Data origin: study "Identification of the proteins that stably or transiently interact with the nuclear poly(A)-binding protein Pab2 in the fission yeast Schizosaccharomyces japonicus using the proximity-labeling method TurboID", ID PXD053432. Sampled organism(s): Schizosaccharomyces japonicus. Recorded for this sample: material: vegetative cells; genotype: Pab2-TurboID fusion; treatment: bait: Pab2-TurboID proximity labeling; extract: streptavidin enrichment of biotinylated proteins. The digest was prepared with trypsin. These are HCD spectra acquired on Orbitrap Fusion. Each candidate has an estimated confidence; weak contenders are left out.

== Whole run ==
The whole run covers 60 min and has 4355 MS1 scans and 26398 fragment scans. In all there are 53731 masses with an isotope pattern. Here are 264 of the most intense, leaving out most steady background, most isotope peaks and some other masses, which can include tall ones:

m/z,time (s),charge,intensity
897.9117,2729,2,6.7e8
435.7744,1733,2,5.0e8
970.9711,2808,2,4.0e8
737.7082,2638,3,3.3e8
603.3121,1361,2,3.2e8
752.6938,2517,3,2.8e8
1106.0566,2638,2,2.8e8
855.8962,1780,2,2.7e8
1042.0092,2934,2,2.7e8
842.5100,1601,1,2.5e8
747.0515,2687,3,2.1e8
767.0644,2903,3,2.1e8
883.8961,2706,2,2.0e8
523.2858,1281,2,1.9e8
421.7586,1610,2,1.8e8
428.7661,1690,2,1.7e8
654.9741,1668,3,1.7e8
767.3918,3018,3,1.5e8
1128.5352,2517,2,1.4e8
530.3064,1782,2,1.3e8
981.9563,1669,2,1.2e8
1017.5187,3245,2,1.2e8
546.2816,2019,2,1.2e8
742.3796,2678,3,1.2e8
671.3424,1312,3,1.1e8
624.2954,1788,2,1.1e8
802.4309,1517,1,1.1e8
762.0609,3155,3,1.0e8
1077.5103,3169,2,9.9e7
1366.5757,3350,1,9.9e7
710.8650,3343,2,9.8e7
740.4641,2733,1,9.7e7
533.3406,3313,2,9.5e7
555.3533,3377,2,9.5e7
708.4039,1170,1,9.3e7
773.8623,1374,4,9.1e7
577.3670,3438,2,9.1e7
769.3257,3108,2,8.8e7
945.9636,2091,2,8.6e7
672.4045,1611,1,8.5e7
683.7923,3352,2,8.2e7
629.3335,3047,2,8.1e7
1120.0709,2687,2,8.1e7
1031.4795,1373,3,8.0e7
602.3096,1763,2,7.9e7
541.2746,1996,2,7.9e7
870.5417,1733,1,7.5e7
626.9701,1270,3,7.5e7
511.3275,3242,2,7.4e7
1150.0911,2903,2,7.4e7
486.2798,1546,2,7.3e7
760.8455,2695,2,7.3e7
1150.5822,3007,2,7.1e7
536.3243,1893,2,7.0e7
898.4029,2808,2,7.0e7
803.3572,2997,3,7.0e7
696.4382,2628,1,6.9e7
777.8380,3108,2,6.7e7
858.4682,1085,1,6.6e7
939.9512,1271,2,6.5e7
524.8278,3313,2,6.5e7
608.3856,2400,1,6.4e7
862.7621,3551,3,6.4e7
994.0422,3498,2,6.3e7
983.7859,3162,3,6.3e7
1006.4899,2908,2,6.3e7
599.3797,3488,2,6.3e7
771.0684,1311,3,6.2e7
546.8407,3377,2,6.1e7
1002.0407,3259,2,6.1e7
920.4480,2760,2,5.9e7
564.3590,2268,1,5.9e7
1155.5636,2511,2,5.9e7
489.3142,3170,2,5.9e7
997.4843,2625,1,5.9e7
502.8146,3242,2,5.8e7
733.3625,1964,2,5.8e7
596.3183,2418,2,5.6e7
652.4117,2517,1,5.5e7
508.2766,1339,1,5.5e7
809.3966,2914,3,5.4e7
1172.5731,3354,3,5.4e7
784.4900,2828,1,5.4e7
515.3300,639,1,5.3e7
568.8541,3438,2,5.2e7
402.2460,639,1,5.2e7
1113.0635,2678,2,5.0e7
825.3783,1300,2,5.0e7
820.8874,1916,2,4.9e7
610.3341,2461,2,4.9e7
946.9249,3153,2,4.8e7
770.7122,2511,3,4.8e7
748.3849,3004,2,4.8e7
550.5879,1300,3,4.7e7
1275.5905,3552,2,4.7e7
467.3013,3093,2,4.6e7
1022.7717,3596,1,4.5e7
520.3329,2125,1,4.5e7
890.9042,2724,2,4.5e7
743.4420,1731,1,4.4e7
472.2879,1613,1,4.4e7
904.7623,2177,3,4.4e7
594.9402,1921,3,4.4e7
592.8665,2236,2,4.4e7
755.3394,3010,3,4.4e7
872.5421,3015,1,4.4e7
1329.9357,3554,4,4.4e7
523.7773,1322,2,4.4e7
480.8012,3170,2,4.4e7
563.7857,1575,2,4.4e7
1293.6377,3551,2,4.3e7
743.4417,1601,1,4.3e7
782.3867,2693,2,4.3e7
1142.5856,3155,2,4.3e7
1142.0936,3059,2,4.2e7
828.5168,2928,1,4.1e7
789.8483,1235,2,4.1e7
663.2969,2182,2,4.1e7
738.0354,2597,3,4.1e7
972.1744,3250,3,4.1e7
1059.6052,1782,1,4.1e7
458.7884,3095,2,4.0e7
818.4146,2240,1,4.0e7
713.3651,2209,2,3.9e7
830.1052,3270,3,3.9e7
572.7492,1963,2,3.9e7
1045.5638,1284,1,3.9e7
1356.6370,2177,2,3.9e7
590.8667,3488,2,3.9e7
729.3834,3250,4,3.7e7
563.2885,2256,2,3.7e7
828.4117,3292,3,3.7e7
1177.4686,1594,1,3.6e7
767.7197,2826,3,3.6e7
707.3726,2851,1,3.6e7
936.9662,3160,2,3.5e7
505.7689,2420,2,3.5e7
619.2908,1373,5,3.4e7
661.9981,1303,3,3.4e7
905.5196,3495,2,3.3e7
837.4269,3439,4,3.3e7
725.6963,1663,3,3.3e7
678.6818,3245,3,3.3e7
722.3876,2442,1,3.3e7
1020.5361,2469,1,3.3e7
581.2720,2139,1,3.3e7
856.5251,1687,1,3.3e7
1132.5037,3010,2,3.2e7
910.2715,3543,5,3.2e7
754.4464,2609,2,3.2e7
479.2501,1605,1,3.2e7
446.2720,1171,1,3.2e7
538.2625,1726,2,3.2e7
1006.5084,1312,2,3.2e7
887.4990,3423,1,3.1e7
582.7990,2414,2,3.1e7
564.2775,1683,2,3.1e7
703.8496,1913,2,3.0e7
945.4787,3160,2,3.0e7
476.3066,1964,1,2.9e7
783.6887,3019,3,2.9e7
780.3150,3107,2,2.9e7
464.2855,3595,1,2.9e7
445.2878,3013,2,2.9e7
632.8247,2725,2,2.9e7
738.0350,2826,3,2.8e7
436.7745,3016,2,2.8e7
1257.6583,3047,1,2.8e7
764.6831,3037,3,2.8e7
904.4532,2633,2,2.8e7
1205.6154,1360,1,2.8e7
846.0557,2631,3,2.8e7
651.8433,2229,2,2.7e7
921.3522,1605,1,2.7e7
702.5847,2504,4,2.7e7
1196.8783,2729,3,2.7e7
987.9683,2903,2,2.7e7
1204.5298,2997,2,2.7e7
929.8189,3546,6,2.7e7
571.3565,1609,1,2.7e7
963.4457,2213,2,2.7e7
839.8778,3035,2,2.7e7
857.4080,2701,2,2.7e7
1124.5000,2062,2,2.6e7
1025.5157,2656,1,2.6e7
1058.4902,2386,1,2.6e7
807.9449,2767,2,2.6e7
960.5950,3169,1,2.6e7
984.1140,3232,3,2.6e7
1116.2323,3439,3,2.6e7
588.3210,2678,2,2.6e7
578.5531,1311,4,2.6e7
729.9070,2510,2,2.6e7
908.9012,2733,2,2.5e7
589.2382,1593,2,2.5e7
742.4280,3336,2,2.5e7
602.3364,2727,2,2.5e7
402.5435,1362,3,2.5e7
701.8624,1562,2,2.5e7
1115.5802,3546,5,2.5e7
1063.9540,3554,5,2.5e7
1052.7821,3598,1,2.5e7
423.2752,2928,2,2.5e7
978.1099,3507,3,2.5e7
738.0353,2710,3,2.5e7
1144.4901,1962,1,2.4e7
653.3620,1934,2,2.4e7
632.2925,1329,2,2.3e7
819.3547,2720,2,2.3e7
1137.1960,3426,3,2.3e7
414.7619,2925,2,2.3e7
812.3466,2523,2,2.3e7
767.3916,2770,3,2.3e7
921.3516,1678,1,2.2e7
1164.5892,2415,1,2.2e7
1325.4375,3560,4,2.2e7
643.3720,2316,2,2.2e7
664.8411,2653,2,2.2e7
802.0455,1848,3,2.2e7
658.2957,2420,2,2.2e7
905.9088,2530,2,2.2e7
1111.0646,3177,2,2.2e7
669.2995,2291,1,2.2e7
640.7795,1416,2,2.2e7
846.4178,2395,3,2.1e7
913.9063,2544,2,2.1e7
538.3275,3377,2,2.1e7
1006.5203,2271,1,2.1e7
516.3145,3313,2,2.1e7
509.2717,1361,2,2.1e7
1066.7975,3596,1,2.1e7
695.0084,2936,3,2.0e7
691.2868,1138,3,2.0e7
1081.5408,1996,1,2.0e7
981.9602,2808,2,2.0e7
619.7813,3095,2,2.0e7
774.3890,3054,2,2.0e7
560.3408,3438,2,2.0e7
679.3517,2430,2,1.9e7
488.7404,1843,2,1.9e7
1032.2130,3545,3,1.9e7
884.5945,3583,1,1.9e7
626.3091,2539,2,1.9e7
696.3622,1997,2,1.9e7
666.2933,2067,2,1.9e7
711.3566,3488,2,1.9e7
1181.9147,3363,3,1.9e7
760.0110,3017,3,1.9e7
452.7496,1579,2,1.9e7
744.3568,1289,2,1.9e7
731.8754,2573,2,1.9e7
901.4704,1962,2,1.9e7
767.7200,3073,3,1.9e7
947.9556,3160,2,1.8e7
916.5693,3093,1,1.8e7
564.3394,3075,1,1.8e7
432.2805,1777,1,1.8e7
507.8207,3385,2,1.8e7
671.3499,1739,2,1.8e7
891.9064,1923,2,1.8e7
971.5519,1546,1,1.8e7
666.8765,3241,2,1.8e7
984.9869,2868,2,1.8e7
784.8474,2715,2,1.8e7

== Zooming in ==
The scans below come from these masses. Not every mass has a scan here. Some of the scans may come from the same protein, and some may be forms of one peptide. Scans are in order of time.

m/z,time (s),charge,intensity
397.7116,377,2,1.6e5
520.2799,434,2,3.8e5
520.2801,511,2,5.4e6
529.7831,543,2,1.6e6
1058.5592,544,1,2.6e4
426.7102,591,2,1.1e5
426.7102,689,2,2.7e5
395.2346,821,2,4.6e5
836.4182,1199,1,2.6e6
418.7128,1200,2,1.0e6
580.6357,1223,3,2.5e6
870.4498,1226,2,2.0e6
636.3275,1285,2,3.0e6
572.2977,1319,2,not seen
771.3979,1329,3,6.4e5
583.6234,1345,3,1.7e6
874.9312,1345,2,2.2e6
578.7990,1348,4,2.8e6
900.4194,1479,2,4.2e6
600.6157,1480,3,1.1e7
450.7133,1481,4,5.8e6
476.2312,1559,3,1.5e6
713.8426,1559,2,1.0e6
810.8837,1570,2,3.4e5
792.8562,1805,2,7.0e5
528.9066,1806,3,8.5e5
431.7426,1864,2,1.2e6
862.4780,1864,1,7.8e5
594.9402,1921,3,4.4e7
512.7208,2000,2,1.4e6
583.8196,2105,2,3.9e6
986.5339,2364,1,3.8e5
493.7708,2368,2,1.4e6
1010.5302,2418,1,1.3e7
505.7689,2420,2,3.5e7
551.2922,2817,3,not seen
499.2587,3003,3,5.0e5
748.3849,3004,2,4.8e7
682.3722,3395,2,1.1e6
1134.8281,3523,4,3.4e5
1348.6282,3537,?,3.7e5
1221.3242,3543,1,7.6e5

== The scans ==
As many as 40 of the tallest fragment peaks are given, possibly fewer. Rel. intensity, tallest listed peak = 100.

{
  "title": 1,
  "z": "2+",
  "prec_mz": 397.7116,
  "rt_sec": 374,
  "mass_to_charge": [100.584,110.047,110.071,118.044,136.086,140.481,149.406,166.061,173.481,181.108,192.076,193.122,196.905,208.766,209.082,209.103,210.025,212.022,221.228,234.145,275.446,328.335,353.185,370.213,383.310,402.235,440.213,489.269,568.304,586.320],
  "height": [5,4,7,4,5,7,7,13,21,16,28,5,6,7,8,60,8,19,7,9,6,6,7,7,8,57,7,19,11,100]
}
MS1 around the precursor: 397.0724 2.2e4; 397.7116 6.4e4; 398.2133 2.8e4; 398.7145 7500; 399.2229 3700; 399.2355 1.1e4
Assignments: imm. H = 110.071; a2 = 181.108; b2 = 209.103; y2 = 234.145; y7-H2O^2+ = 353.185; y4 = 402.235; int(PSPAS) = 440.213; y5 = 489.269; y6-H2O = 568.304; y6 = 586.320
Proposed peptide: AHPSPASK 98%
Source protein: Poly(A) binding protein Nab2 (nab2, B6K495)

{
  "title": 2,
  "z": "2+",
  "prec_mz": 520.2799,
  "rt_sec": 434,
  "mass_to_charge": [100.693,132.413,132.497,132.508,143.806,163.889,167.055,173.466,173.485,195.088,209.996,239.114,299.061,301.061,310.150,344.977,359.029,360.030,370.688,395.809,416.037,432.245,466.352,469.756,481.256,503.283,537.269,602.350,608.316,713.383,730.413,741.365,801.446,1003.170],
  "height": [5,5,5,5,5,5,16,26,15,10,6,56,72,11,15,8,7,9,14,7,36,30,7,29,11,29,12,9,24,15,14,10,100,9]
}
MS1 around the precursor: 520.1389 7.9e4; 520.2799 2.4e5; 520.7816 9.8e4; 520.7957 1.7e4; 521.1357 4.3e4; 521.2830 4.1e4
Assignments: b2 = 239.114; b3 = 310.150; y4 = 432.245; y9^2+ = 469.756; y5 = 503.283; y6 = 602.350; b6 = 608.316; y7-NH3 = 713.383; y7 = 730.413; y8 = 801.446
Proposed peptide: THAQVAPSTK 99%
Source protein: Poly(A) binding protein Nab2 (nab2, B6K495)

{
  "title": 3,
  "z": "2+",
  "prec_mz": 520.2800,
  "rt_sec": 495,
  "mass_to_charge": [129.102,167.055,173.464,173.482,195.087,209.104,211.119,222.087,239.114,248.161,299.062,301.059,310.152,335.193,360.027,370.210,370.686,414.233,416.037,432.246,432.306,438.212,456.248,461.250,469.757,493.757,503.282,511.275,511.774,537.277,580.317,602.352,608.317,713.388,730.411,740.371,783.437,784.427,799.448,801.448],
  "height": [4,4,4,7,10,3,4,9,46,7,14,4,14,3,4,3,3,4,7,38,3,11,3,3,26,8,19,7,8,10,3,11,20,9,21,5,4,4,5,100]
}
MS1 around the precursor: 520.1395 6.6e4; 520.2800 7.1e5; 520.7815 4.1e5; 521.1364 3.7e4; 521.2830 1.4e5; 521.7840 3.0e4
Same precursor as scan 2. Recurring here: that scan's b3, b6, y4, y5, y6, y7, y8 and y9^2+.
Assignments: y1-H2O = 129.102; int(HA) = 209.104; a2 = 211.119; b2 = 239.114; y2 = 248.161; b3 = 310.152; y3 = 335.193; int(AQVA) = 370.210; y4-H2O = 414.233; y4 = 432.246; b4 = 438.212; y9^2+ = 469.757; y5 = 503.282; parent-H2O^2+ = 511.275; parent-H2O^2+ 13C = 511.774; b5 = 537.277; a6 = 580.317; y6 = 602.352; b6 = 608.317; y7-NH3 = 713.388; y7 = 730.411; y8-H2O = 783.437; y8-NH3 = 784.427; y8 = 801.448
Proposed peptide: THAQVAPSTK 99%
Source protein: Poly(A) binding protein Nab2 (nab2, B6K495)

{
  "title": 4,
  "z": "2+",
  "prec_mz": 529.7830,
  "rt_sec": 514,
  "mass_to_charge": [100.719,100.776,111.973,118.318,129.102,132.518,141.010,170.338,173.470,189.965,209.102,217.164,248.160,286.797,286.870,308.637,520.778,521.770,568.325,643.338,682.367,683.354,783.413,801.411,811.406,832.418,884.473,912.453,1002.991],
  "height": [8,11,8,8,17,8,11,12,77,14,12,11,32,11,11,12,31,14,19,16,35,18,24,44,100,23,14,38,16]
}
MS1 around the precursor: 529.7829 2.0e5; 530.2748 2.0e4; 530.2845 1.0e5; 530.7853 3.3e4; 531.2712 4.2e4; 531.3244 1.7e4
Assignments: y1-H2O = 129.102; y2 = 248.160; parent-H2O^2+ = 520.778; b5 = 568.325; b6 = 682.367; a7 = 783.413; y7 = 801.411; b7 = 811.406; b8 = 912.453
Proposed peptide: TRPNVNETK 99%
Source protein: Poly(A) binding protein Nab2 (nab2, B6K495)

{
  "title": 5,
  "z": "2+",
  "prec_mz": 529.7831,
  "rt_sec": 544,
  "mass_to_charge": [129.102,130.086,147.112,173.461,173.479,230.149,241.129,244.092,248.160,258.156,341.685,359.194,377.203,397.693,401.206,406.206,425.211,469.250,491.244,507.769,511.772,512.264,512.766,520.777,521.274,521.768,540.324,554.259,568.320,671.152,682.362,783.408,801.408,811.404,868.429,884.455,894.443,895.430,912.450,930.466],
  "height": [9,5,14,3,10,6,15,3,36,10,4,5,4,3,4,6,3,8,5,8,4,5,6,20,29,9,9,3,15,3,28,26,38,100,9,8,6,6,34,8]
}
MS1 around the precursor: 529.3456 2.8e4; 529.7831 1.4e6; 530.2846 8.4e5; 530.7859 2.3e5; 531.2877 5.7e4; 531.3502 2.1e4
Same precursor as scan 4. The peaks in common include that scan's b5, b6, b7, b8, y2 and y7.
Assignments: y1-H2O = 129.102; y1-NH3 = 130.086; y1 = 147.112; y2-H2O = 230.149; b2-NH3 = 241.129; int(NE) = 244.092; y2 = 248.160; b2 = 258.156; b6^2+ = 341.685; y3-H2O = 359.194; y3 = 377.203; b7-NH3^2+ = 397.693; y7^2+ = 401.206; b7^2+ = 406.206; int(PNVN) = 425.211; b4 = 469.250; y4 = 491.244; parent-H2O^2+ = 520.777; parent-NH3^2+ = 521.274; a5 = 540.324; int(PNVNE) = 554.259; b5 = 568.320; b6 = 682.362; a7 = 783.408; y7 = 801.408; b7 = 811.404; a8 = 884.455; b8-H2O = 894.443; b8-NH3 = 895.430; b8 = 912.450
Proposed peptide: TRPNVNETK 99%
Source protein: Poly(A) binding protein Nab2 (nab2, B6K495)

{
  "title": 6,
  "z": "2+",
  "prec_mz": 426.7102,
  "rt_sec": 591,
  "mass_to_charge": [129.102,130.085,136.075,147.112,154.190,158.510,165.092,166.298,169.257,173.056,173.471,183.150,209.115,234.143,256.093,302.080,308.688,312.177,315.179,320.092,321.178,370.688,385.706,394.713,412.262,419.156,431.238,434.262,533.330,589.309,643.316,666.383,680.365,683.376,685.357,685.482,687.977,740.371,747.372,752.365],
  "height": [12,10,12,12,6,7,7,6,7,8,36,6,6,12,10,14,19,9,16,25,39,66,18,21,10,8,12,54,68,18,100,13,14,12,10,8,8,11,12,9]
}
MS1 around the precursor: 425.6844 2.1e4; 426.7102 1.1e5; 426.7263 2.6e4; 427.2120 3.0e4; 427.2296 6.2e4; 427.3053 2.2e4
Assignments: y1-H2O = 129.102; y1-NH3 = 130.085; y1 = 147.112; b2 = 173.056; y2 = 234.143; b3-CH4SO = 256.093; b3-H2O = 302.080; b3 = 320.092; y3 = 321.178; parent-CH4SO^2+ = 394.713; b4 = 419.156; y4 = 434.262; y5 = 533.330; y6 = 680.365
Proposed peptide: DGM[+15.9949]VLSSK 99%
Source protein: Poly(A) binding protein Nab2 (nab2, B6K495)

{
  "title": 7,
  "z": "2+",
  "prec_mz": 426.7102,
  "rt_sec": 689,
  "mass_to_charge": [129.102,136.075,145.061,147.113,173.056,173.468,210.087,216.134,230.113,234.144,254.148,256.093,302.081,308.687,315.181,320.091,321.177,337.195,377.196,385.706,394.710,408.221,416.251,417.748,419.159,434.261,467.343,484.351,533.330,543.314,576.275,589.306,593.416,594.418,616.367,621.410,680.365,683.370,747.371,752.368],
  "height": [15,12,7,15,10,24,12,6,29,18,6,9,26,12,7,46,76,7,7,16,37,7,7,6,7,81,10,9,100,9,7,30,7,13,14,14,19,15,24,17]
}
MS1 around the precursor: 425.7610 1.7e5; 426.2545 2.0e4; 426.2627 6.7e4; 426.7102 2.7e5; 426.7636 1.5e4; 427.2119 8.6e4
Same precursor as scan 6, but 2 min later. Recurring here: scan 6's b3, b4, y1, y2, y3, y4, y5 and y6.
Assignments: y1-H2O = 129.102; a2 = 145.061; y1 = 147.113; b2 = 173.056; y2-H2O = 216.134; y2 = 234.144; b3-CH4SO = 256.093; b3-H2O = 302.081; b3 = 320.091; y3 = 321.177; parent-CH4SO^2+ = 394.710; y4-H2O = 416.251; b4 = 419.159; y4 = 434.261; y5 = 533.330; y6-CH4SO = 616.367; y6 = 680.365
Proposed peptide: DGM[+15.9949]VLSSK 99%
Source protein: Poly(A) binding protein Nab2 (nab2, B6K495)

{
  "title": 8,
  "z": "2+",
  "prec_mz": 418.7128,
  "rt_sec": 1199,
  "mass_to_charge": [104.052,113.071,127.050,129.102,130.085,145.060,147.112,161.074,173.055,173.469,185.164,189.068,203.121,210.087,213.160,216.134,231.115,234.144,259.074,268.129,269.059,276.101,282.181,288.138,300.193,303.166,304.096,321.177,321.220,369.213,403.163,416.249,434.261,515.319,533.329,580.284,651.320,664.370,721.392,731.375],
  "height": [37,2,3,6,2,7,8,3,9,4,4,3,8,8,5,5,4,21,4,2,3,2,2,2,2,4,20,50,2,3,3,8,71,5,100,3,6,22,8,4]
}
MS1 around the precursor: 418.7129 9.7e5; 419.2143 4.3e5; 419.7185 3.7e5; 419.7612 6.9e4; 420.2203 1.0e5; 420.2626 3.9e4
Relative to scan 6, this peptide measures about 15.99 Da lighter. Recurring here: scan 6's b2, y1, y2, y3, y4 and y5. Shifted by that mass: that scan's b3 to 304.096, b4 to 403.163, y6 to 664.370.
Assignments: imm. M = 104.052; y1-H2O = 129.102; y1-NH3 = 130.085; a2 = 145.060; y1 = 147.112; int(GM-CO) = 161.074; b2 = 173.055; int(VL-CO) = 185.164; int(GM) = 189.068; int(MV-CO) = 203.121; int(VL) = 213.160; y2-H2O = 216.134; int(MV) = 231.115; y2 = 234.144; a3 = 276.101; int(VLS-H2O) = 282.181; int(GMV) = 288.138; int(VLS) = 300.193; y3-H2O = 303.166; b3 = 304.096; y3 = 321.177; b4 = 403.163; y4-H2O = 416.249; y4 = 434.261; y5-H2O = 515.319; y5 = 533.329; y6 = 664.370; y7 = 721.392
Proposed peptide: DGMVLSSK 99%
Source protein: Poly(A) binding protein Nab2 (nab2, B6K495)

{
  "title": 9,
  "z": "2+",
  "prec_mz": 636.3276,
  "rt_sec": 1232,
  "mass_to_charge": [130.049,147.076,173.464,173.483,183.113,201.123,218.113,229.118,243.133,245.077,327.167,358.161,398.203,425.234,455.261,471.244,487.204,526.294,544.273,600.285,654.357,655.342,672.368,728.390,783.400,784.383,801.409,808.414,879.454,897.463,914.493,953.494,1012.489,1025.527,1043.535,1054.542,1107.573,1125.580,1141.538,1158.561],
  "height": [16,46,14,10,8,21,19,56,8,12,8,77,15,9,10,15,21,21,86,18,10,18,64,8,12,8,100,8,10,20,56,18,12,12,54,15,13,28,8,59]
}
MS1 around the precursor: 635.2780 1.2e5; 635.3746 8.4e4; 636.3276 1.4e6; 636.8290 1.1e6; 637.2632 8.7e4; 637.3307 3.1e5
Assignments: y1-NH3 = 130.049; y1 = 147.076; a2 = 201.123; y2 = 218.113; b2 = 229.118; int(EL) = 243.133; int(DE) = 245.077; int(PQT) = 327.167; b3 = 358.161; int(PQTA) = 398.203; int(KPQT) = 455.261; b4 = 471.244; int(DELE) = 487.204; y5 = 544.273; b5 = 600.285; y6-H2O = 654.357; y6-NH3 = 655.342; y6 = 672.368; y7-H2O = 783.400; y7-NH3 = 784.383; y7 = 801.409; b7-NH3 = 808.414; y8-NH3 = 897.463; y8 = 914.493; b8 = 953.494; y9-H2O = 1025.527; y9 = 1043.535; b9 = 1054.542; b10-H2O = 1107.573; b10 = 1125.580; y10-NH3 = 1141.538; y10 = 1158.561
Proposed peptide: IDELEKPQTAQ 99%
Source protein: Poly(A) binding protein Nab2 (nab2, B6K495)

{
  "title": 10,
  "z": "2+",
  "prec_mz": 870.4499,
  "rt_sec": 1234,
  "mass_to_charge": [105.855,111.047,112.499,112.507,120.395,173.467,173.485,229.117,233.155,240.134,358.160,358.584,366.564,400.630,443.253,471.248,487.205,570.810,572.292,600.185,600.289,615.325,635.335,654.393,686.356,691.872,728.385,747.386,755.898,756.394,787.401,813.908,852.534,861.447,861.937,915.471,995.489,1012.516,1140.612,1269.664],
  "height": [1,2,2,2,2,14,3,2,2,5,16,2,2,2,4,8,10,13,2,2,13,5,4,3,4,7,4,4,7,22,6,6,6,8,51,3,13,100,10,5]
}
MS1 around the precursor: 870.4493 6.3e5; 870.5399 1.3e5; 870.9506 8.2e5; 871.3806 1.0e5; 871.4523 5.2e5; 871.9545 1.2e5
Compared with scan 9, this peptide measures about 468.24 Da heavier. The peaks in common include that scan's b2, b3, b4 and b5. Moved by the same mass: that scan's y1 to 615.325 (y5 here), y2 to 686.356 (y6 here), y5 to 1012.516 (y9 here), y6 to 1140.612 (y10 here), y7 to 1269.664 (y11 here).
Assignments: b2 = 229.117; b3 = 358.160; a4 = 443.253; b4 = 471.248; int(DELE) = 487.205; y10^2+ = 570.810; a5 = 572.292; b5 = 600.289; y5 = 615.325; y11^2+ = 635.335; y6 = 686.356; y12^2+ = 691.872; b6 = 728.385; b13-NH3^2+ = 747.386; b13^2+ = 755.898; y13^2+ = 756.394; y7 = 787.401; y14^2+ = 813.908; parent-H2O^2+ = 861.447; parent-NH3^2+ = 861.937; y8 = 915.471; y9-NH3 = 995.489; y9 = 1012.516; y10 = 1140.612; y11 = 1269.664
Proposed peptide: IDELEKPQTAQTRPN 99%
Source protein: Poly(A) binding protein Nab2 (nab2, B6K495)

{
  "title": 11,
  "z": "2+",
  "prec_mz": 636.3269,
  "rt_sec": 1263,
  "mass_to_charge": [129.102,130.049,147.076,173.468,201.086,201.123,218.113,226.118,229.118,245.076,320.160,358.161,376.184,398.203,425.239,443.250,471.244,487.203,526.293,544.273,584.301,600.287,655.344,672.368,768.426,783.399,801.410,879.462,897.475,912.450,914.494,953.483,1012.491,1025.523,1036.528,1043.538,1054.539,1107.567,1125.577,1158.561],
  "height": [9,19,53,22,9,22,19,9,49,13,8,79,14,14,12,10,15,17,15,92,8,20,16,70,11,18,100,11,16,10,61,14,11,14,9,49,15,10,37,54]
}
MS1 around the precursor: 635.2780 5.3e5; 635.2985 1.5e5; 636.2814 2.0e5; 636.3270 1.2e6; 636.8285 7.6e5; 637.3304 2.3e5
The same precursor as scan 9. The peaks in common include scan 9's y1, y2, y5, y6, y7, y8, y9 and y10.
Assignments: y1-NH3 = 130.049; y1 = 147.076; y2-NH3 = 201.086; a2 = 201.123; y2 = 218.113; int(PQ) = 226.118; b2 = 229.118; int(DE) = 245.076; b3 = 358.161; int(PQTA) = 398.203; a4 = 443.250; b4 = 471.244; int(DELE) = 487.203; y5 = 544.273; b5 = 600.287; y6-NH3 = 655.344; y6 = 672.368; y7-H2O = 783.399; y7 = 801.410; y8-NH3 = 897.475; y8 = 914.494; y9-H2O = 1025.523; b9-H2O = 1036.528; y9 = 1043.538; b9 = 1054.539; b10-H2O = 1107.567; b10 = 1125.577; y10 = 1158.561
Proposed peptide: IDELEKPQTAQ 99%
Source protein: Poly(A) binding protein Nab2 (nab2, B6K495)

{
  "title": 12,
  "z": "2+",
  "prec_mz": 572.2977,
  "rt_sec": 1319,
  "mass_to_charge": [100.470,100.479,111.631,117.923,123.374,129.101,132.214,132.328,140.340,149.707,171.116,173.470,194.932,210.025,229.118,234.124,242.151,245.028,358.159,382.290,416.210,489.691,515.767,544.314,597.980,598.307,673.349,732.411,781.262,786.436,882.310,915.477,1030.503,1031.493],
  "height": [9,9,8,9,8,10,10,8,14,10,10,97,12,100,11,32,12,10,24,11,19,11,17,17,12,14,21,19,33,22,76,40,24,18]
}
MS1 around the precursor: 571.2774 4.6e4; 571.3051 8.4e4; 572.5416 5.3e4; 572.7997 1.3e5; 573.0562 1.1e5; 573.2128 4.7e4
Compared with scan 11, the neutral mass is about 128.06 Da lighter. Shared peaks include that scan's b2 and b3. Shifted by that mass: scan 11's y5 to 416.210 (y4 here), y6 to 544.314 (y5 here), y7 to 673.349 (y6 here), y8 to 786.436 (y7 here), y9 to 915.477 (y8 here).
Assignments: b2 = 229.118; b3 = 358.159; y4 = 416.210; y5 = 544.314; y6 = 673.349; y7 = 786.436; y8 = 915.477; y9 = 1030.503
Proposed peptide: IDELEKPQTA 99%
Source protein: Poly(A) binding protein Nab2 (nab2, B6K495)

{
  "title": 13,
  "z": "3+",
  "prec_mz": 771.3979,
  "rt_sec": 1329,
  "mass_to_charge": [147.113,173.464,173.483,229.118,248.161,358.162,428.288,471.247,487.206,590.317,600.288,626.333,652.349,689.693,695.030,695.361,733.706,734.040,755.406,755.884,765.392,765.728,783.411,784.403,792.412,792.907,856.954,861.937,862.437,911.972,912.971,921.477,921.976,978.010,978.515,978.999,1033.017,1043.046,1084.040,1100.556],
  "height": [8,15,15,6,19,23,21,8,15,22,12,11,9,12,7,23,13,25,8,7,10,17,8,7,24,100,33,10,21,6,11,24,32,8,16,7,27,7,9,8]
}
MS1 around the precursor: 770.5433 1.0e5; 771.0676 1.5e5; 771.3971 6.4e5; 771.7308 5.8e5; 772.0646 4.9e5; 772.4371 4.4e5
Compared with scan 10, the neutral mass is about 572.29 Da heavier. Recurring here: that scan's b2, b3, b4 and b5. Shifted by that mass, divided by the ion's charge: that scan's y10^2+ to 856.954 (y15^2+ here), y11^2+ to 921.477 (y16^2+ here), y12^2+ to 978.010 (y17^2+ here).
Assignments: y1 = 147.113; b2 = 229.118; y2 = 248.161; b3 = 358.162; b4 = 471.247; int(DELE) = 487.206; y5 = 590.317; b5 = 600.288; y17^3+ = 652.349; y18^3+ = 695.361; y19^3+ = 733.706; y19^3+ 13C = 734.040; parent-H2O^3+ = 765.392; parent-NH3^3+ = 765.728; y14-NH3^2+ = 784.403; y14^2+ = 792.907; y15^2+ = 856.954; b15^2+ = 861.937; b15^2+ 13C = 862.437; y16-NH3^2+ = 912.971; y16^2+ = 921.477; y16^2+ 13C = 921.976; y17^2+ = 978.010; y17^2+ 13C = 978.515; b18^2+ = 1033.017
Proposed peptide: IDELEKPQTAQTRPN[+0.9840]VNETK 75%; alternatively IDELEKPQTAQ[+0.9840]TRPNVNETK 5%; alternatively IDELEKPQ[+0.9840]TAQTRPNVNETK 5%
The fragments leave the site open.
Source protein: Poly(A) binding protein Nab2 (nab2, B6K495)

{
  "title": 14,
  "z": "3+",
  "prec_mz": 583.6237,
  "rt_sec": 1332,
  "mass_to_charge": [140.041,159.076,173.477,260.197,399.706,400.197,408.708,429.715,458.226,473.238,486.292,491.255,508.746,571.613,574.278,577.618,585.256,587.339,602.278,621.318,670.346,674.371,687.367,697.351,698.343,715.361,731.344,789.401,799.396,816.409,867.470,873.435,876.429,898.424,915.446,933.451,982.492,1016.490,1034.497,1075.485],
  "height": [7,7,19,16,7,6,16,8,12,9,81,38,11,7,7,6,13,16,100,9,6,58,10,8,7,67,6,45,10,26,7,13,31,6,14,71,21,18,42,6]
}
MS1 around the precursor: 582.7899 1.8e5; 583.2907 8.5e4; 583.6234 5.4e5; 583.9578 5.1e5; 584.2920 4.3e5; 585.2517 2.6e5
Assignments: int(TG) = 159.076; y2 = 260.197; b7-H2O^2+ = 399.706; b7-NH3^2+ = 400.197; b7^2+ = 408.708; y8-H2O^2+ = 429.715; y9-H2O^2+ = 458.226; b4 = 473.238; y4 = 486.292; y10-H2O^2+ = 508.746; a5 = 574.278; parent-H2O^3+ = 577.618; b5-NH3 = 585.256; y5 = 587.339; b5 = 602.278; y6 = 674.371; a6 = 687.367; b6-H2O = 697.351; b6 = 715.361; y7 = 789.401; b7 = 816.409; b8 = 873.435; y8 = 876.429; y9-H2O = 915.446; y9 = 933.451; y10-H2O = 1016.490; y10 = 1034.497; b10 = 1075.485
Proposed peptide: KSEQEITGSDSTPELK 99%
Source protein: Poly(A) binding protein Nab2 (nab2, B6K495)

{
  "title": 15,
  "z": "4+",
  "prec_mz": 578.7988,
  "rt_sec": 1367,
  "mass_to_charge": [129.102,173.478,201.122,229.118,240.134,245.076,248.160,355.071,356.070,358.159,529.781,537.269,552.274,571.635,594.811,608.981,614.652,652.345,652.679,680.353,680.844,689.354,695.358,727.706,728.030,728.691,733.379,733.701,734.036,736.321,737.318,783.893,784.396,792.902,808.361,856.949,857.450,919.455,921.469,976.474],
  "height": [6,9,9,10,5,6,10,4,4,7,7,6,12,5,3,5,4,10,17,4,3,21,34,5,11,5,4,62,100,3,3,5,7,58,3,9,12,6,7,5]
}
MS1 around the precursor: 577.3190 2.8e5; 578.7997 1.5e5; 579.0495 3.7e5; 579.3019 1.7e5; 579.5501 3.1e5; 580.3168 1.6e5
Assignments: y1-H2O = 129.102; a2 = 201.122; b2 = 229.118; int(DE) = 245.076; y2 = 248.160; b3 = 358.159; y9^2+ = 529.781; y15^3+ = 571.635; y16^3+ = 614.652; y17^3+ = 652.345; y17^3+ 13C = 652.679; y12^2+ = 680.353; y18^3+ = 695.358; y19^3+ = 733.701; y19^3+ 13C = 734.036; y14-H2O^2+ = 783.893; y14-H2O^2+ 13C = 784.396; y14^2+ = 792.902; y15^2+ = 856.949; y15^2+ 13C = 857.450; y16^2+ = 921.469
Proposed peptide: IDELEKPQTAQ[+0.9840]TRPNVNETK 45%; alternatively IDELEKPQTAQTRPN[+0.9840]VNETK 15%; alternatively IDELEKPQTAQTRPNVN[+0.9840]ETK 15%; alternatively IDELEKPQ[+0.9840]TAQTRPNVNETK 10%
The fragments leave the site open.
Source protein: Poly(A) binding protein Nab2 (nab2, B6K495)

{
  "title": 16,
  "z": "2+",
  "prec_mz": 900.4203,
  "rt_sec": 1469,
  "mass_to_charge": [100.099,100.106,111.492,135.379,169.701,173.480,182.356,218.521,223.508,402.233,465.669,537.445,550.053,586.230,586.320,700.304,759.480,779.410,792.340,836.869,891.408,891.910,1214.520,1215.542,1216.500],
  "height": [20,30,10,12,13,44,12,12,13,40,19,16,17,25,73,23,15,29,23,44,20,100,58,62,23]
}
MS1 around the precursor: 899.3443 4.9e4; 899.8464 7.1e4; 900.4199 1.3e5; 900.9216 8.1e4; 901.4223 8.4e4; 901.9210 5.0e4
Relative to scan 1, this peptide measures about 1005.42 Da heavier. Recurring here: scan 1's y4 and y6. Shifted by that mass: that scan's b2 to 1214.520 (b10 here).
Assignments: y4 = 402.233; b5 = 586.230; y6 = 586.320; parent-H2O^2+ = 891.408; parent-NH3^2+ = 891.910; b10 = 1214.520
Proposed peptide: C[+57.0215]GRPDC[+57.0215]IFAHPSPASK 60%
Source protein: Poly(A) binding protein Nab2 (nab2, B6K495), if the peptide is right

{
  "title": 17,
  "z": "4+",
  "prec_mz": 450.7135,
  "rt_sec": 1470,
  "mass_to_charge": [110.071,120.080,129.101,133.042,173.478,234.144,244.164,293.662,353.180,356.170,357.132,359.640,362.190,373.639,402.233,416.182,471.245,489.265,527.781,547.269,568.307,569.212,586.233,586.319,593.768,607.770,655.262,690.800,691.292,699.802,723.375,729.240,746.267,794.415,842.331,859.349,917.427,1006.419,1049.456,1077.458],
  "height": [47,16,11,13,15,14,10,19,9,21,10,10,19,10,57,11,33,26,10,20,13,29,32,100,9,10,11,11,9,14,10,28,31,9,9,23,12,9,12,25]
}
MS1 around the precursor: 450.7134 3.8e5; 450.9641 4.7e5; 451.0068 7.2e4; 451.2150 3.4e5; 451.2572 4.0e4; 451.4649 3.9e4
Against scan 1, this peptide measures about 1005.42 Da heavier. The peaks in common include scan 1's y2, y4, y5 and y6.
Assignments: imm. H = 110.071; imm. F = 120.080; y1-H2O = 129.101; a1 = 133.042; y2 = 234.144; y6^2+ = 293.662; int(PSPA) = 353.180; int(FAH) = 356.170; b3-NH3 = 357.132; y7^2+ = 362.190; b6^2+ = 373.639; y4 = 402.233; y9^2+ = 471.245; y5 = 489.265; y10^2+ = 527.781; y15^3+ = 547.269; y6-H2O = 568.307; b5-NH3 = 569.212; b5 = 586.233; y6 = 586.319; b12-H2O^2+ = 690.800; b12-NH3^2+ = 691.292; b12^2+ = 699.802; y7 = 723.375; b6-NH3 = 729.240; b6 = 746.267; y8 = 794.415; b7-NH3 = 842.331; b7 = 859.349; b8 = 1006.419; a9 = 1049.456; b9 = 1077.458
Proposed peptide: C[+57.0215]GRPDC[+57.0215]IFAHPSPASK 99%
Source protein: Poly(A) binding protein Nab2 (nab2, B6K495)

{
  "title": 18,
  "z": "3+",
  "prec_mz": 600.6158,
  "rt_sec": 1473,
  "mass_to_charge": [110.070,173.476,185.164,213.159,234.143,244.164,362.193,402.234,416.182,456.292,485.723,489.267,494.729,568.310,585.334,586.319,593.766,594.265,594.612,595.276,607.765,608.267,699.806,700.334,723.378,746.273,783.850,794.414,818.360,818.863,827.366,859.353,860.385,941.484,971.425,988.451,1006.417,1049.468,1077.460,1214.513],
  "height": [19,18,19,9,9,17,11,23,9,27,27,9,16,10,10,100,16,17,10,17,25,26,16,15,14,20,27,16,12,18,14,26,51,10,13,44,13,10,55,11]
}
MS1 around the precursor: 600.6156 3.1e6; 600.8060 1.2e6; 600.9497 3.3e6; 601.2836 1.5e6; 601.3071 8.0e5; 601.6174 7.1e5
The same neutral mass as scan 17, in a different charge state and at about the same time. The peaks in common include scan 17's b12^2+, y2, y4, y5, y6, y7, y7^2+ and y8.
Assignments: imm. H = 110.070; y2 = 234.143; y7^2+ = 362.193; y4 = 402.234; y5 = 489.267; y6-H2O = 568.310; y6 = 586.319; parent-H2O^3+ = 594.612; b10^2+ = 607.765; b10^2+ 13C = 608.267; b12^2+ = 699.806; y7 = 723.378; b6 = 746.273; b14^2+ = 783.850; y8 = 794.414; b15-H2O^2+ = 818.360; b15-H2O^2+ 13C = 818.863; b15^2+ = 827.366; b7 = 859.353; y9 = 941.484; b8 = 1006.417; a9 = 1049.468; b9 = 1077.460; b10 = 1214.513
Proposed peptide: C[+57.0215]GRPDC[+57.0215]IFAHPSPASK 99%
Source protein: Poly(A) binding protein Nab2 (nab2, B6K495)

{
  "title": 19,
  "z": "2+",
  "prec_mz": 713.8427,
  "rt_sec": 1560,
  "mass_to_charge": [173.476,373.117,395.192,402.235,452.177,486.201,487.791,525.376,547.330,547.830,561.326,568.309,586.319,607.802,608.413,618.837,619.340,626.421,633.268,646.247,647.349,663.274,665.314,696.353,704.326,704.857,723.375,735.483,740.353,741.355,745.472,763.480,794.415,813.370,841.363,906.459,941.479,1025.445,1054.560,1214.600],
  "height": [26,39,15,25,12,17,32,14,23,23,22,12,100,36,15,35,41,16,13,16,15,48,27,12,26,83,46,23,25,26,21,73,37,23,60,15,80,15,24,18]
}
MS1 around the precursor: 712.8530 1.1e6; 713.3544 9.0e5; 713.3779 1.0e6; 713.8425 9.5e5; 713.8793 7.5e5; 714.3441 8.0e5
Relative to scan 17, the neutral mass is about 373.15 Da lighter. The peaks in common include that scan's y4, y6, y7 and y8. Moved by the same mass: scan 17's b6 to 373.117 (b3 here), b7 to 486.201 (b4 here), b8 to 633.268 (b5 here).
Assignments: b3 = 373.117; y4 = 402.235; b4 = 486.201; y6-H2O = 568.309; y6 = 586.319; y11^2+ = 607.802; b5 = 633.268; y12^2+ = 665.314; y7 = 723.375; y8 = 794.415; a7 = 813.370; b7 = 841.363; y9 = 941.479; b9 = 1025.445; y10 = 1054.560; y11 = 1214.600
Proposed peptide: PDC[+57.0215]IFAHPSPASK 99%
Source protein: Poly(A) binding protein Nab2 (nab2, B6K495)

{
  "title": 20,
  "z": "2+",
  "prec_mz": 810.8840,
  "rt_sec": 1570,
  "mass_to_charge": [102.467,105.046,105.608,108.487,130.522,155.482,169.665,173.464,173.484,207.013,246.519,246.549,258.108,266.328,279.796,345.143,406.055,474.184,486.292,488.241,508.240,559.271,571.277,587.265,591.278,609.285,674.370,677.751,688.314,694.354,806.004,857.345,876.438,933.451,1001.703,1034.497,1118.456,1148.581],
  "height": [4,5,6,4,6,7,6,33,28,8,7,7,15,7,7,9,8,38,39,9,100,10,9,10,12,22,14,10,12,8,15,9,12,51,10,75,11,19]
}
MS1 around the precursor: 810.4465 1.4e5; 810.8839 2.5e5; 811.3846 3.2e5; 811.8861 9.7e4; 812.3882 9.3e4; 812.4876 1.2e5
Compared with scan 14, the neutral mass is about 128.10 Da lighter. Recurring here: scan 14's y4, y6, y8, y9 and y10. Shifted by that mass: that scan's b4 to 345.143 (b3 here), b5 to 474.184 (b4 here), b6 to 587.265 (b5 here), b7 to 688.314 (b6 here).
Assignments: int(EQ) = 258.108; b3 = 345.143; b4 = 474.184; y4 = 486.292; a5 = 559.271; b5 = 587.265; y6 = 674.370; b6 = 688.314; y8 = 876.438; y9 = 933.451; y10 = 1034.497; b11-NH3 = 1118.456
Proposed peptide: SEQEITGSDSTPELK 99%
Source protein: Poly(A) binding protein Nab2 (nab2, B6K495)

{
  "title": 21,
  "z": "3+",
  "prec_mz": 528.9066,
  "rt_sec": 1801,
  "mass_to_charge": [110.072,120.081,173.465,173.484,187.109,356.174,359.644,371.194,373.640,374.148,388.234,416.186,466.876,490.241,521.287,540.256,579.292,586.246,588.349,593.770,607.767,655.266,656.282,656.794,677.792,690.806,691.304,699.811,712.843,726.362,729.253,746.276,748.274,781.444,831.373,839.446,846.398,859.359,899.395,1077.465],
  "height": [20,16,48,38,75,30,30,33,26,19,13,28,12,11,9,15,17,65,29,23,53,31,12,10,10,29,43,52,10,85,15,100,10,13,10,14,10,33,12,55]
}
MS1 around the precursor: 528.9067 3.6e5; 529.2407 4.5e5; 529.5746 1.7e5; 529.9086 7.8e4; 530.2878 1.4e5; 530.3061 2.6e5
Against scan 17, the neutral mass is about 215.13 Da lighter. Shared peaks include scan 17's b5, b6, b6^2+, b7, b9 and b12^2+. Moved by the same mass: that scan's y4 to 187.109 (y2 here), y6 to 371.194 (y4 here), y8 to 579.292 (y6 here).
Assignments: imm. H = 110.072; imm. F = 120.081; y2 = 187.109; int(FAH) = 356.174; y4 = 371.194; b6^2+ = 373.640; y5-H2O = 490.241; y6 = 579.292; b5 = 586.246; b10^2+ = 607.767; b12-H2O^2+ = 690.806; b12-H2O^2+ 13C = 691.304; b12^2+ = 699.811; y13^2+ = 712.843; y7 = 726.362; b6-NH3 = 729.253; b6 = 746.276; y8 = 839.446; b7 = 859.359; b9 = 1077.465
Proposed peptide: C[+57.0215]GRPDC[+57.0215]IFAHPSPA 99%
Source protein: Poly(A) binding protein Nab2 (nab2, B6K495)

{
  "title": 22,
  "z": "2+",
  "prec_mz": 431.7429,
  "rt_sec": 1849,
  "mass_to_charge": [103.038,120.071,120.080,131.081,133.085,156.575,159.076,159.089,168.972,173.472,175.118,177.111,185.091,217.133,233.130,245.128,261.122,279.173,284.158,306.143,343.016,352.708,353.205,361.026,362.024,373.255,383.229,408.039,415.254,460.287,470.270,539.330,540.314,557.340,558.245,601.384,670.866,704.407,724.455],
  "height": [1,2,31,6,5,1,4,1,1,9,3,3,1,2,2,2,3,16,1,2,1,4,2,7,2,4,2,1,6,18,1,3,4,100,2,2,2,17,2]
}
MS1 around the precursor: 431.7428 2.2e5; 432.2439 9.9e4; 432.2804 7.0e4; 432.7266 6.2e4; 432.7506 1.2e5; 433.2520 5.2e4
Assignments: imm. F = 120.080; a2 = 131.081; b2 = 159.076; y1 = 175.118; int(PS) = 185.091; int(FP-CO) = 217.133; int(FP) = 245.128; y5^2+ = 279.173; int(PSV) = 284.158; b3 = 306.143; y6^2+ = 352.708; y3 = 373.255; int(PSVV) = 383.229; y4 = 460.287; y5-H2O = 539.330; y5-NH3 = 540.314; y5 = 557.340; y6 = 704.407
Proposed peptide: SAFPSVVR 99%
Source protein: Poly(A) binding protein Nab2 (nab2, B6K495)

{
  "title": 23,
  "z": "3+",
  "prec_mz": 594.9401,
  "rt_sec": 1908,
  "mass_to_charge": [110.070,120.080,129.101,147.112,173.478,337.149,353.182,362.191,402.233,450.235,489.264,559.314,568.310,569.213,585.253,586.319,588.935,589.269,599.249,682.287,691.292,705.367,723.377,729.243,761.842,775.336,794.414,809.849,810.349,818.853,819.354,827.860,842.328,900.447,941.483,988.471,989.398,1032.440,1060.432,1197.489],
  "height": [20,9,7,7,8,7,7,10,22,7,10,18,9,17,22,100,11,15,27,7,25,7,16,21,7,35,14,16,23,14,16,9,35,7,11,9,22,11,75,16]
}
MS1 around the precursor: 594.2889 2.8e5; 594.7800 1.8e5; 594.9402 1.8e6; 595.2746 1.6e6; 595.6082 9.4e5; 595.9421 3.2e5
Relative to scan 17, the neutral mass is about 17.03 Da lighter. Shared peaks include scan 17's y4, y5, y6, y7, y7^2+ and y8. Moved by the same mass: scan 17's b5 to 569.213, b6 to 729.243, b7 to 842.328, b8 to 989.398, b9 to 1060.432.
Assignments: imm. H = 110.070; imm. F = 120.080; y1-H2O = 129.101; y1 = 147.112; int(PSPA) = 353.182; y7^2+ = 362.191; y4 = 402.233; y5 = 489.264; y6-H2O = 568.310; b5 = 569.213; y6 = 586.319; parent-H2O^3+ = 588.935; parent-NH3^3+ = 589.269; b10^2+ = 599.249; b12-H2O^2+ = 682.287; b12^2+ = 691.292; y7-H2O = 705.367; y7 = 723.377; b6 = 729.243; b14^2+ = 775.336; y8 = 794.414; b15-H2O^2+ = 809.849; b15-H2O^2+ 13C = 810.349; b15^2+ = 818.853; b15^2+ 13C = 819.354; b7 = 842.328; y9 = 941.483; b8 = 989.398; a9 = 1032.440; b9 = 1060.432; b10 = 1197.489
Proposed peptide: C[+39.9949]GRPDC[+57.0215]IFAHPSPASK 70%
Source protein: Poly(A) binding protein Nab2 (nab2, B6K495), if the peptide is right

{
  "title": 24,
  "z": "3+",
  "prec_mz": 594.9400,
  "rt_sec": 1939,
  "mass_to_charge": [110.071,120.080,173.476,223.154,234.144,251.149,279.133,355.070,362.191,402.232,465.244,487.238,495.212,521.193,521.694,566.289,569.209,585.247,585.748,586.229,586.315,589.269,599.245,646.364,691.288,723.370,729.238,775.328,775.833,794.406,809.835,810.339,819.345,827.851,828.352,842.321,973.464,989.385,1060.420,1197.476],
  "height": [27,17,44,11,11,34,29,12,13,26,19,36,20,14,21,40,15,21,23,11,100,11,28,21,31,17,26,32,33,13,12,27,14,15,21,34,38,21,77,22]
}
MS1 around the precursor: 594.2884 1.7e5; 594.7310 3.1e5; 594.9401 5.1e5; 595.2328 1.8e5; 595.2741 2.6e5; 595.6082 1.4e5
Relative to scan 17, the neutral mass is about 17.03 Da lighter. The peaks in common include that scan's y2, y4, y6, y7, y7^2+ and y8. Shifted by that mass: scan 17's b5 to 569.209, b6 to 729.238, b7 to 842.321, b8 to 989.385, b9 to 1060.420.
Assignments: imm. H = 110.071; imm. F = 120.080; y2 = 234.144; y7^2+ = 362.191; y4 = 402.232; b5 = 569.209; y6 = 586.315; parent-NH3^3+ = 589.269; b10^2+ = 599.245; b12^2+ = 691.288; y7 = 723.370; b6 = 729.238; b14^2+ = 775.328; b14^2+ 13C = 775.833; y8 = 794.406; b15-H2O^2+ = 809.835; b15-NH3^2+ = 810.339; b7 = 842.321; b8 = 989.385; b9 = 1060.420; b10 = 1197.476
Proposed peptide: C[+39.9949]GRPDC[+57.0215]IFAHPSPASK 70%
Source protein: Poly(A) binding protein Nab2 (nab2, B6K495), if the peptide is right

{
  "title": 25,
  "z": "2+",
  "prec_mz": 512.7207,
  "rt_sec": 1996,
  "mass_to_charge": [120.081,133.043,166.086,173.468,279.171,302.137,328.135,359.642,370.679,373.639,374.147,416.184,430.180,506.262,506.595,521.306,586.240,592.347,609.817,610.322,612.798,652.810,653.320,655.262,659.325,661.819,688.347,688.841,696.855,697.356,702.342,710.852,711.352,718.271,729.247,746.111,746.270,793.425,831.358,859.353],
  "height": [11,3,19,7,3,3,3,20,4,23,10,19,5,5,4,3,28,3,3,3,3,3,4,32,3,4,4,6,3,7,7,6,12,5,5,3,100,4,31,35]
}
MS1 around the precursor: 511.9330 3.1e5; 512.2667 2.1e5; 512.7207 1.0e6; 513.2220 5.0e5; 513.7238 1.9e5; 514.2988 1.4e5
Assignments: imm. F = 120.081; a1 = 133.043; y1 = 166.086; y2 = 279.171; b6^2+ = 373.639; b7^2+ = 430.180; b5 = 586.240; a6 = 718.271; b6-NH3 = 729.247; b6 = 746.270; a7 = 831.358; b7 = 859.353
Proposed peptide: C[+57.0215]GRPDC[+57.0215]IF 30%
Source protein: Poly(A) binding protein Nab2 (nab2, B6K495), if the peptide is right

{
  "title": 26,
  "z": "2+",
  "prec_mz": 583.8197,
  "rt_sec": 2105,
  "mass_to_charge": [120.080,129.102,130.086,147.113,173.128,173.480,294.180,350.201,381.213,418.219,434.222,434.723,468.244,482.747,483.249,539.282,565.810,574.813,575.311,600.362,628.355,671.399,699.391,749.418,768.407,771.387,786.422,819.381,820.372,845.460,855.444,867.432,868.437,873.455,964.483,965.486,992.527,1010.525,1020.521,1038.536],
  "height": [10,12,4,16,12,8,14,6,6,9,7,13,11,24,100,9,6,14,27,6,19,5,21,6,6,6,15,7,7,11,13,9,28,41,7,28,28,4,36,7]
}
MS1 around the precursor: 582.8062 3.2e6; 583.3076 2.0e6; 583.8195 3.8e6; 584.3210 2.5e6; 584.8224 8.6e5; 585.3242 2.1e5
Assignments: imm. F = 120.080; y1-H2O = 129.102; y1-NH3 = 130.086; y1 = 147.113; y2 = 294.180; b6^2+ = 350.201; y3 = 381.213; b3 = 418.219; y4 = 468.244; y5 = 539.282; parent-H2O^2+ = 574.813; parent-NH3^2+ = 575.311; a5 = 600.362; b5 = 628.355; a6 = 671.399; b6 = 699.391; y7 = 749.418; b7-H2O = 768.407; b7 = 786.422; a8 = 845.460; b8-H2O = 855.444; b8 = 873.455; y9-H2O = 992.527; y9 = 1010.525; b9 = 1020.521
Proposed peptide: RFNPLASSFK 99%
Source protein: Poly(A) binding protein Nab2 (nab2, B6K495)

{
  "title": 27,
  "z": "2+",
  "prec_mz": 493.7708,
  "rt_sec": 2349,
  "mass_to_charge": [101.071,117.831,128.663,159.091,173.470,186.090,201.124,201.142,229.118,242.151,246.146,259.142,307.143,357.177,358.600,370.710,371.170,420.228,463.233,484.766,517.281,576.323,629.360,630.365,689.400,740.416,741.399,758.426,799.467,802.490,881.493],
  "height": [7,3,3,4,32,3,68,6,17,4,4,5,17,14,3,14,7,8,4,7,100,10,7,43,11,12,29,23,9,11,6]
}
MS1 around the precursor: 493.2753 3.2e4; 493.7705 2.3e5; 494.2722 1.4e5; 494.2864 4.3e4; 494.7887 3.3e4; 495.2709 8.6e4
Assignments: imm. Q = 101.071; a2 = 201.124; b2 = 229.118; int(IQ) = 242.151; y4^2+ = 259.142; y2 = 307.143; b3 = 357.177; y3 = 420.228; parent-H2O^2+ = 484.766; y4 = 517.281; y5 = 630.365; y6-NH3 = 741.399; y6 = 758.426
Proposed peptide: DIQLPLC[+57.0215]K 99%
Source protein: Poly(A) binding protein Nab2 (nab2, B6K495)

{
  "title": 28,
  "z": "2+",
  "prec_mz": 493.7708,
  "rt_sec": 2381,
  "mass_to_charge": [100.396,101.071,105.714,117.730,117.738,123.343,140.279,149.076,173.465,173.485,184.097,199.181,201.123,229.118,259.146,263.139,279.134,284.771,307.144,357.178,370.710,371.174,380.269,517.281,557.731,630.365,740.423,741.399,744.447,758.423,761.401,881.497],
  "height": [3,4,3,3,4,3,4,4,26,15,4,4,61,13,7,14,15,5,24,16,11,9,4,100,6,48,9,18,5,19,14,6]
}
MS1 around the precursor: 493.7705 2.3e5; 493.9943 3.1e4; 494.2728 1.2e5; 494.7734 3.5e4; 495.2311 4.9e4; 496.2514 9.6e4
Same precursor as scan 27. The peaks in common include that scan's b2, b3, y2, y4, y4^2+, y5 and y6.
Assignments: imm. Q = 101.071; a2 = 201.123; b2 = 229.118; y4^2+ = 259.146; y2 = 307.144; b3 = 357.178; int(PLC[+57.0215]) = 371.174; y4 = 517.281; y5 = 630.365; y6-NH3 = 741.399; y6 = 758.423
Proposed peptide: DIQLPLC[+57.0215]K 95%
Source protein: Poly(A) binding protein Nab2 (nab2, B6K495)

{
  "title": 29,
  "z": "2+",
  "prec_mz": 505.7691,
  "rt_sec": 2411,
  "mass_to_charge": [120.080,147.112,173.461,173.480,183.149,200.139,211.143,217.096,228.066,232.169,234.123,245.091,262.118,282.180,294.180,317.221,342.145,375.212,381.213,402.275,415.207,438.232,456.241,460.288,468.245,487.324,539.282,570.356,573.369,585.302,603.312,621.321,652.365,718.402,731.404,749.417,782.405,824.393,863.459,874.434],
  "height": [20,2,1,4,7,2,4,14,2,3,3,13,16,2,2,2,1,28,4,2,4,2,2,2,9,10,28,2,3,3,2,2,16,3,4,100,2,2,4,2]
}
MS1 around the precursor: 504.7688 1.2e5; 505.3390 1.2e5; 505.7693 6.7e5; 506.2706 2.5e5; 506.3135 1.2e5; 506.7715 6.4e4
Relative to scan 26, this peptide measures about 156.10 Da lighter. Recurring here: scan 26's y1, y2, y3, y4, y5 and y7. Moved by the same mass: scan 26's b3 to 262.118 (b2 here).
Assignments: imm. F = 120.080; y1 = 147.112; int(PL-CO) = 183.149; int(PL) = 211.143; a2 = 234.123; b2-NH3 = 245.091; b2 = 262.118; int(PLA) = 282.180; y2 = 294.180; b3-NH3 = 342.145; y7^2+ = 375.212; y3 = 381.213; int(PLASS) = 456.241; y4 = 468.245; y5 = 539.282; int(PLASSF) = 603.312; y6 = 652.365; y7-H2O = 731.404; y7 = 749.417; y8 = 863.459
Proposed peptide: FNPLASSFK 99%
Source protein: Poly(A) binding protein Nab2 (nab2, B6K495)

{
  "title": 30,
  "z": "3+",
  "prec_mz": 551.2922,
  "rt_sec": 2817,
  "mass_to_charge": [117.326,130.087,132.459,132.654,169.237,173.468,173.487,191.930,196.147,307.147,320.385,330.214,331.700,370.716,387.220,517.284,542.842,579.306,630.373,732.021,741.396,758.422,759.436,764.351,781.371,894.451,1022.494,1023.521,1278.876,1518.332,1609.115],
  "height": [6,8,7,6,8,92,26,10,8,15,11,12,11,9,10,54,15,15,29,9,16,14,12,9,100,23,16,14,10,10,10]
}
Compared with scan 27, the neutral mass is about 665.33 Da heavier. Recurring here: that scan's y2, y4, y5 and y6. Shifted by that mass: scan 27's b2 to 894.451 (b7 here), b3 to 1022.494 (b8 here).
Assignments: y1-NH3 = 130.087; y2 = 307.147; y4 = 517.284; b4 = 579.306; y5 = 630.373; y6-NH3 = 741.396; y6 = 758.422; b6-NH3 = 764.351; b6 = 781.371; b7 = 894.451; b8 = 1022.494
Proposed peptide: RFFQSDIQLPLC[+57.0215]K 99%
Source protein: Poly(A) binding protein Nab2 (nab2, B6K495)

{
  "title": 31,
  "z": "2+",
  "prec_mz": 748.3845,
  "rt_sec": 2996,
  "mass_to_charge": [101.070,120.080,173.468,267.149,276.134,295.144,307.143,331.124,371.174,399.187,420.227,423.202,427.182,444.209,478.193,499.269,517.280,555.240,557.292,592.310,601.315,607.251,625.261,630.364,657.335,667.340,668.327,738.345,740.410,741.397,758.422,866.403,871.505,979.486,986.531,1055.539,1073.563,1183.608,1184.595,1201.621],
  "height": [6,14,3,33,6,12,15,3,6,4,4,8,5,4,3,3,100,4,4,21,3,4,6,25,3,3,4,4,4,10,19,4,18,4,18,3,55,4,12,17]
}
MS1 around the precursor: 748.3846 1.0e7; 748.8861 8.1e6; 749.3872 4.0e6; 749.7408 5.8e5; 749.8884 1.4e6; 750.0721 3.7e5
Relative to scan 30, this peptide measures about 156.10 Da lighter. Shared peaks include scan 30's y2, y4, y5 and y6. Shifted by that mass: that scan's b4 to 423.202 (b3 here), b6 to 625.261 (b5 here), b7 to 738.345 (b6 here), b8 to 866.403 (b7 here).
Assignments: imm. Q = 101.070; imm. F = 120.080; a2 = 267.149; int(FQ) = 276.134; b2 = 295.144; y2 = 307.143; int(QSD) = 331.124; int(PLC[+57.0215]) = 371.174; y3 = 420.227; b3 = 423.202; int(QSDI) = 444.209; int(FQSD) = 478.193; y4-H2O = 499.269; y4 = 517.280; y10-H2O^2+ = 592.310; y10^2+ = 601.315; b5-H2O = 607.251; b5 = 625.261; y5 = 630.364; b6 = 738.345; y6-NH3 = 741.397; y6 = 758.422; b7 = 866.403; y7 = 871.505; b8 = 979.486; y8 = 986.531; y9 = 1073.563; y10-H2O = 1183.608; y10-NH3 = 1184.595; y10 = 1201.621
Proposed peptide: FFQSDIQLPLC[+57.0215]K 99%
Source protein: Poly(A) binding protein Nab2 (nab2, B6K495)

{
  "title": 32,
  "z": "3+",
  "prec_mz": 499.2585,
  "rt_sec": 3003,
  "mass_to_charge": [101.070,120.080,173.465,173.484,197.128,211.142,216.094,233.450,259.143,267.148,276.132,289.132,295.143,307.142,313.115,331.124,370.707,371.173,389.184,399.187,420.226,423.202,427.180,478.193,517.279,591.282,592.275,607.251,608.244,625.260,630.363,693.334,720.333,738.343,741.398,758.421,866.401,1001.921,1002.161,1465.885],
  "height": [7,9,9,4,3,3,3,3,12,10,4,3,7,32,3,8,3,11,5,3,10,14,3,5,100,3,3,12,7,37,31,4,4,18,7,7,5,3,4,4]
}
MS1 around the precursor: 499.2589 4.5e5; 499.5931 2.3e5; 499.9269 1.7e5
The same neutral mass as scan 31, in a different charge state and at about the same time. Shared peaks include that scan's b5, b6, b7, y2, y3, y4, y5 and y6.
Assignments: imm. Q = 101.070; imm. F = 120.080; int(LP) = 211.142; y4^2+ = 259.143; a2 = 267.148; int(FQ) = 276.132; y2-H2O = 289.132; b2 = 295.143; y2 = 307.142; int(QSD-H2O) = 313.115; int(QSD) = 331.124; int(PLC[+57.0215]) = 371.173; y3 = 420.226; b3 = 423.202; int(FQSD) = 478.193; y4 = 517.279; b5-H2O = 607.251; b5 = 625.260; y5 = 630.363; b6-H2O = 720.333; b6 = 738.343; y6-NH3 = 741.398; y6 = 758.421; b7 = 866.401
Proposed peptide: FFQSDIQLPLC[+57.0215]K 99%
Source protein: Poly(A) binding protein Nab2 (nab2, B6K495)

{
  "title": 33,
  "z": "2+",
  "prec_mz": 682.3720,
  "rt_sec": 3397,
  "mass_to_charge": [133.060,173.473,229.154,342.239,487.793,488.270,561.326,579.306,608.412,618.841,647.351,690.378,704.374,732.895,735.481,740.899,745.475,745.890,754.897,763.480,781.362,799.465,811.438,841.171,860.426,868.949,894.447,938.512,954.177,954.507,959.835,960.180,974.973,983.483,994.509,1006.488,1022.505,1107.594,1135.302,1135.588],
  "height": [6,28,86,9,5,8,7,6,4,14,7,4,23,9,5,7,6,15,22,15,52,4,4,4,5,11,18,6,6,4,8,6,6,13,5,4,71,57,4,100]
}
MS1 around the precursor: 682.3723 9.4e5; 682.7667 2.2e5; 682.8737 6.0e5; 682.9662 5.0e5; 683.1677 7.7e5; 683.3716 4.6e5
Compared with scan 30, this peptide measures about 288.13 Da lighter. The peaks in common include scan 30's b4, b6, b7 and b8. Moved by the same mass: scan 30's y4 to 229.154 (y2 here), y5 to 342.239 (y3 here).
Assignments: y2 = 229.154; y3 = 342.239; b4 = 579.306; b6 = 781.362; b7 = 894.447; a8 = 994.509; b8 = 1022.505; a9 = 1107.594; b9 = 1135.588
Proposed peptide: RFFQSDIQLPL 99%
Source protein: Poly(A) binding protein Nab2 (nab2, B6K495)

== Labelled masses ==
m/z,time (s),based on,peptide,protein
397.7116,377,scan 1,AHPSPASK,nab2
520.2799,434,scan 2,THAQVAPSTK,nab2
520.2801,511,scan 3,THAQVAPSTK,nab2
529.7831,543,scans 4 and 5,TRPNVNETK,nab2
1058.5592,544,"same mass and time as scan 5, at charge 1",TRPNVNETK,nab2
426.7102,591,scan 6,DGM[+15.9949]VLSSK,nab2
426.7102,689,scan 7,DGM[+15.9949]VLSSK,nab2
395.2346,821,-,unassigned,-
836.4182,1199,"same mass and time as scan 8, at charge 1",DGMVLSSK,nab2
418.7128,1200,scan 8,DGMVLSSK,nab2
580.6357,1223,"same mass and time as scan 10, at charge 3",IDELEKPQTAQTRPN,nab2
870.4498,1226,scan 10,IDELEKPQTAQTRPN,nab2
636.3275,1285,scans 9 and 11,IDELEKPQTAQ,nab2
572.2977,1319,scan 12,IDELEKPQTA,nab2
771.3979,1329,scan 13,IDELEKPQTAQTRPN[+0.9840]VNETK (site uncertain),nab2
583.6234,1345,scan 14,KSEQEITGSDSTPELK,nab2
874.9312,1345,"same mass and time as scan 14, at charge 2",KSEQEITGSDSTPELK,nab2
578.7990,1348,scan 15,IDELEKPQTAQ[+0.9840]TRPNVNETK (site uncertain),nab2
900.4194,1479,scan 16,C[+57.0215]GRPDC[+57.0215]IFAHPSPASK (uncertain),"nab2, if the peptide is right"
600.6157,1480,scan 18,C[+57.0215]GRPDC[+57.0215]IFAHPSPASK,nab2
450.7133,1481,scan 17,C[+57.0215]GRPDC[+57.0215]IFAHPSPASK,nab2
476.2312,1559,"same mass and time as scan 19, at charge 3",PDC[+57.0215]IFAHPSPASK,nab2
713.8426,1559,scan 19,PDC[+57.0215]IFAHPSPASK,nab2
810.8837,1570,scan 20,SEQEITGSDSTPELK,nab2
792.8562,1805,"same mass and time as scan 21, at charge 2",C[+57.0215]GRPDC[+57.0215]IFAHPSPA,nab2
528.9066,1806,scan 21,C[+57.0215]GRPDC[+57.0215]IFAHPSPA,nab2
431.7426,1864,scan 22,SAFPSVVR,nab2
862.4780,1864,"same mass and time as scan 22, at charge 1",SAFPSVVR,nab2
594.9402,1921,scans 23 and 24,C[+39.9949]GRPDC[+57.0215]IFAHPSPASK (uncertain),"nab2, if the peptide is right"
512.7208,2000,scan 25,C[+57.0215]GRPDC[+57.0215]IF (only a guess),"nab2, if the peptide is right"
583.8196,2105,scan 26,RFNPLASSFK,nab2
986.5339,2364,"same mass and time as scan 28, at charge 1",DIQLPLC[+57.0215]K,nab2
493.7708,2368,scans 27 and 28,DIQLPLC[+57.0215]K,nab2
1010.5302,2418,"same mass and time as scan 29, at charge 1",FNPLASSFK,nab2
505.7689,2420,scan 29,FNPLASSFK,nab2
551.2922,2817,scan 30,RFFQSDIQLPLC[+57.0215]K,nab2
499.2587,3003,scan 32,FFQSDIQLPLC[+57.0215]K,nab2
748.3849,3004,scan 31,FFQSDIQLPLC[+57.0215]K,nab2
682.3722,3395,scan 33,RFFQSDIQLPL,nab2
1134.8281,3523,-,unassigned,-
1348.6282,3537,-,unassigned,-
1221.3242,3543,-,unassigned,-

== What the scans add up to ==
- Scans 1, 2, 3, 4, 5, 6, 7, 8, 9, 10, 11, 12, 13, 14, 15, 17, 18, 19, 20, 21, 22, 26, 27, 28, 29, 30, 31, 32 and 33: 20 peptides of Poly(A) binding protein Nab2 (nab2, B6K495). These scans cover residues 75-94, 105-128, 143-175 and 180-203 of its 258 residues. Scans 16, 23, 24 and 25 may belong here too.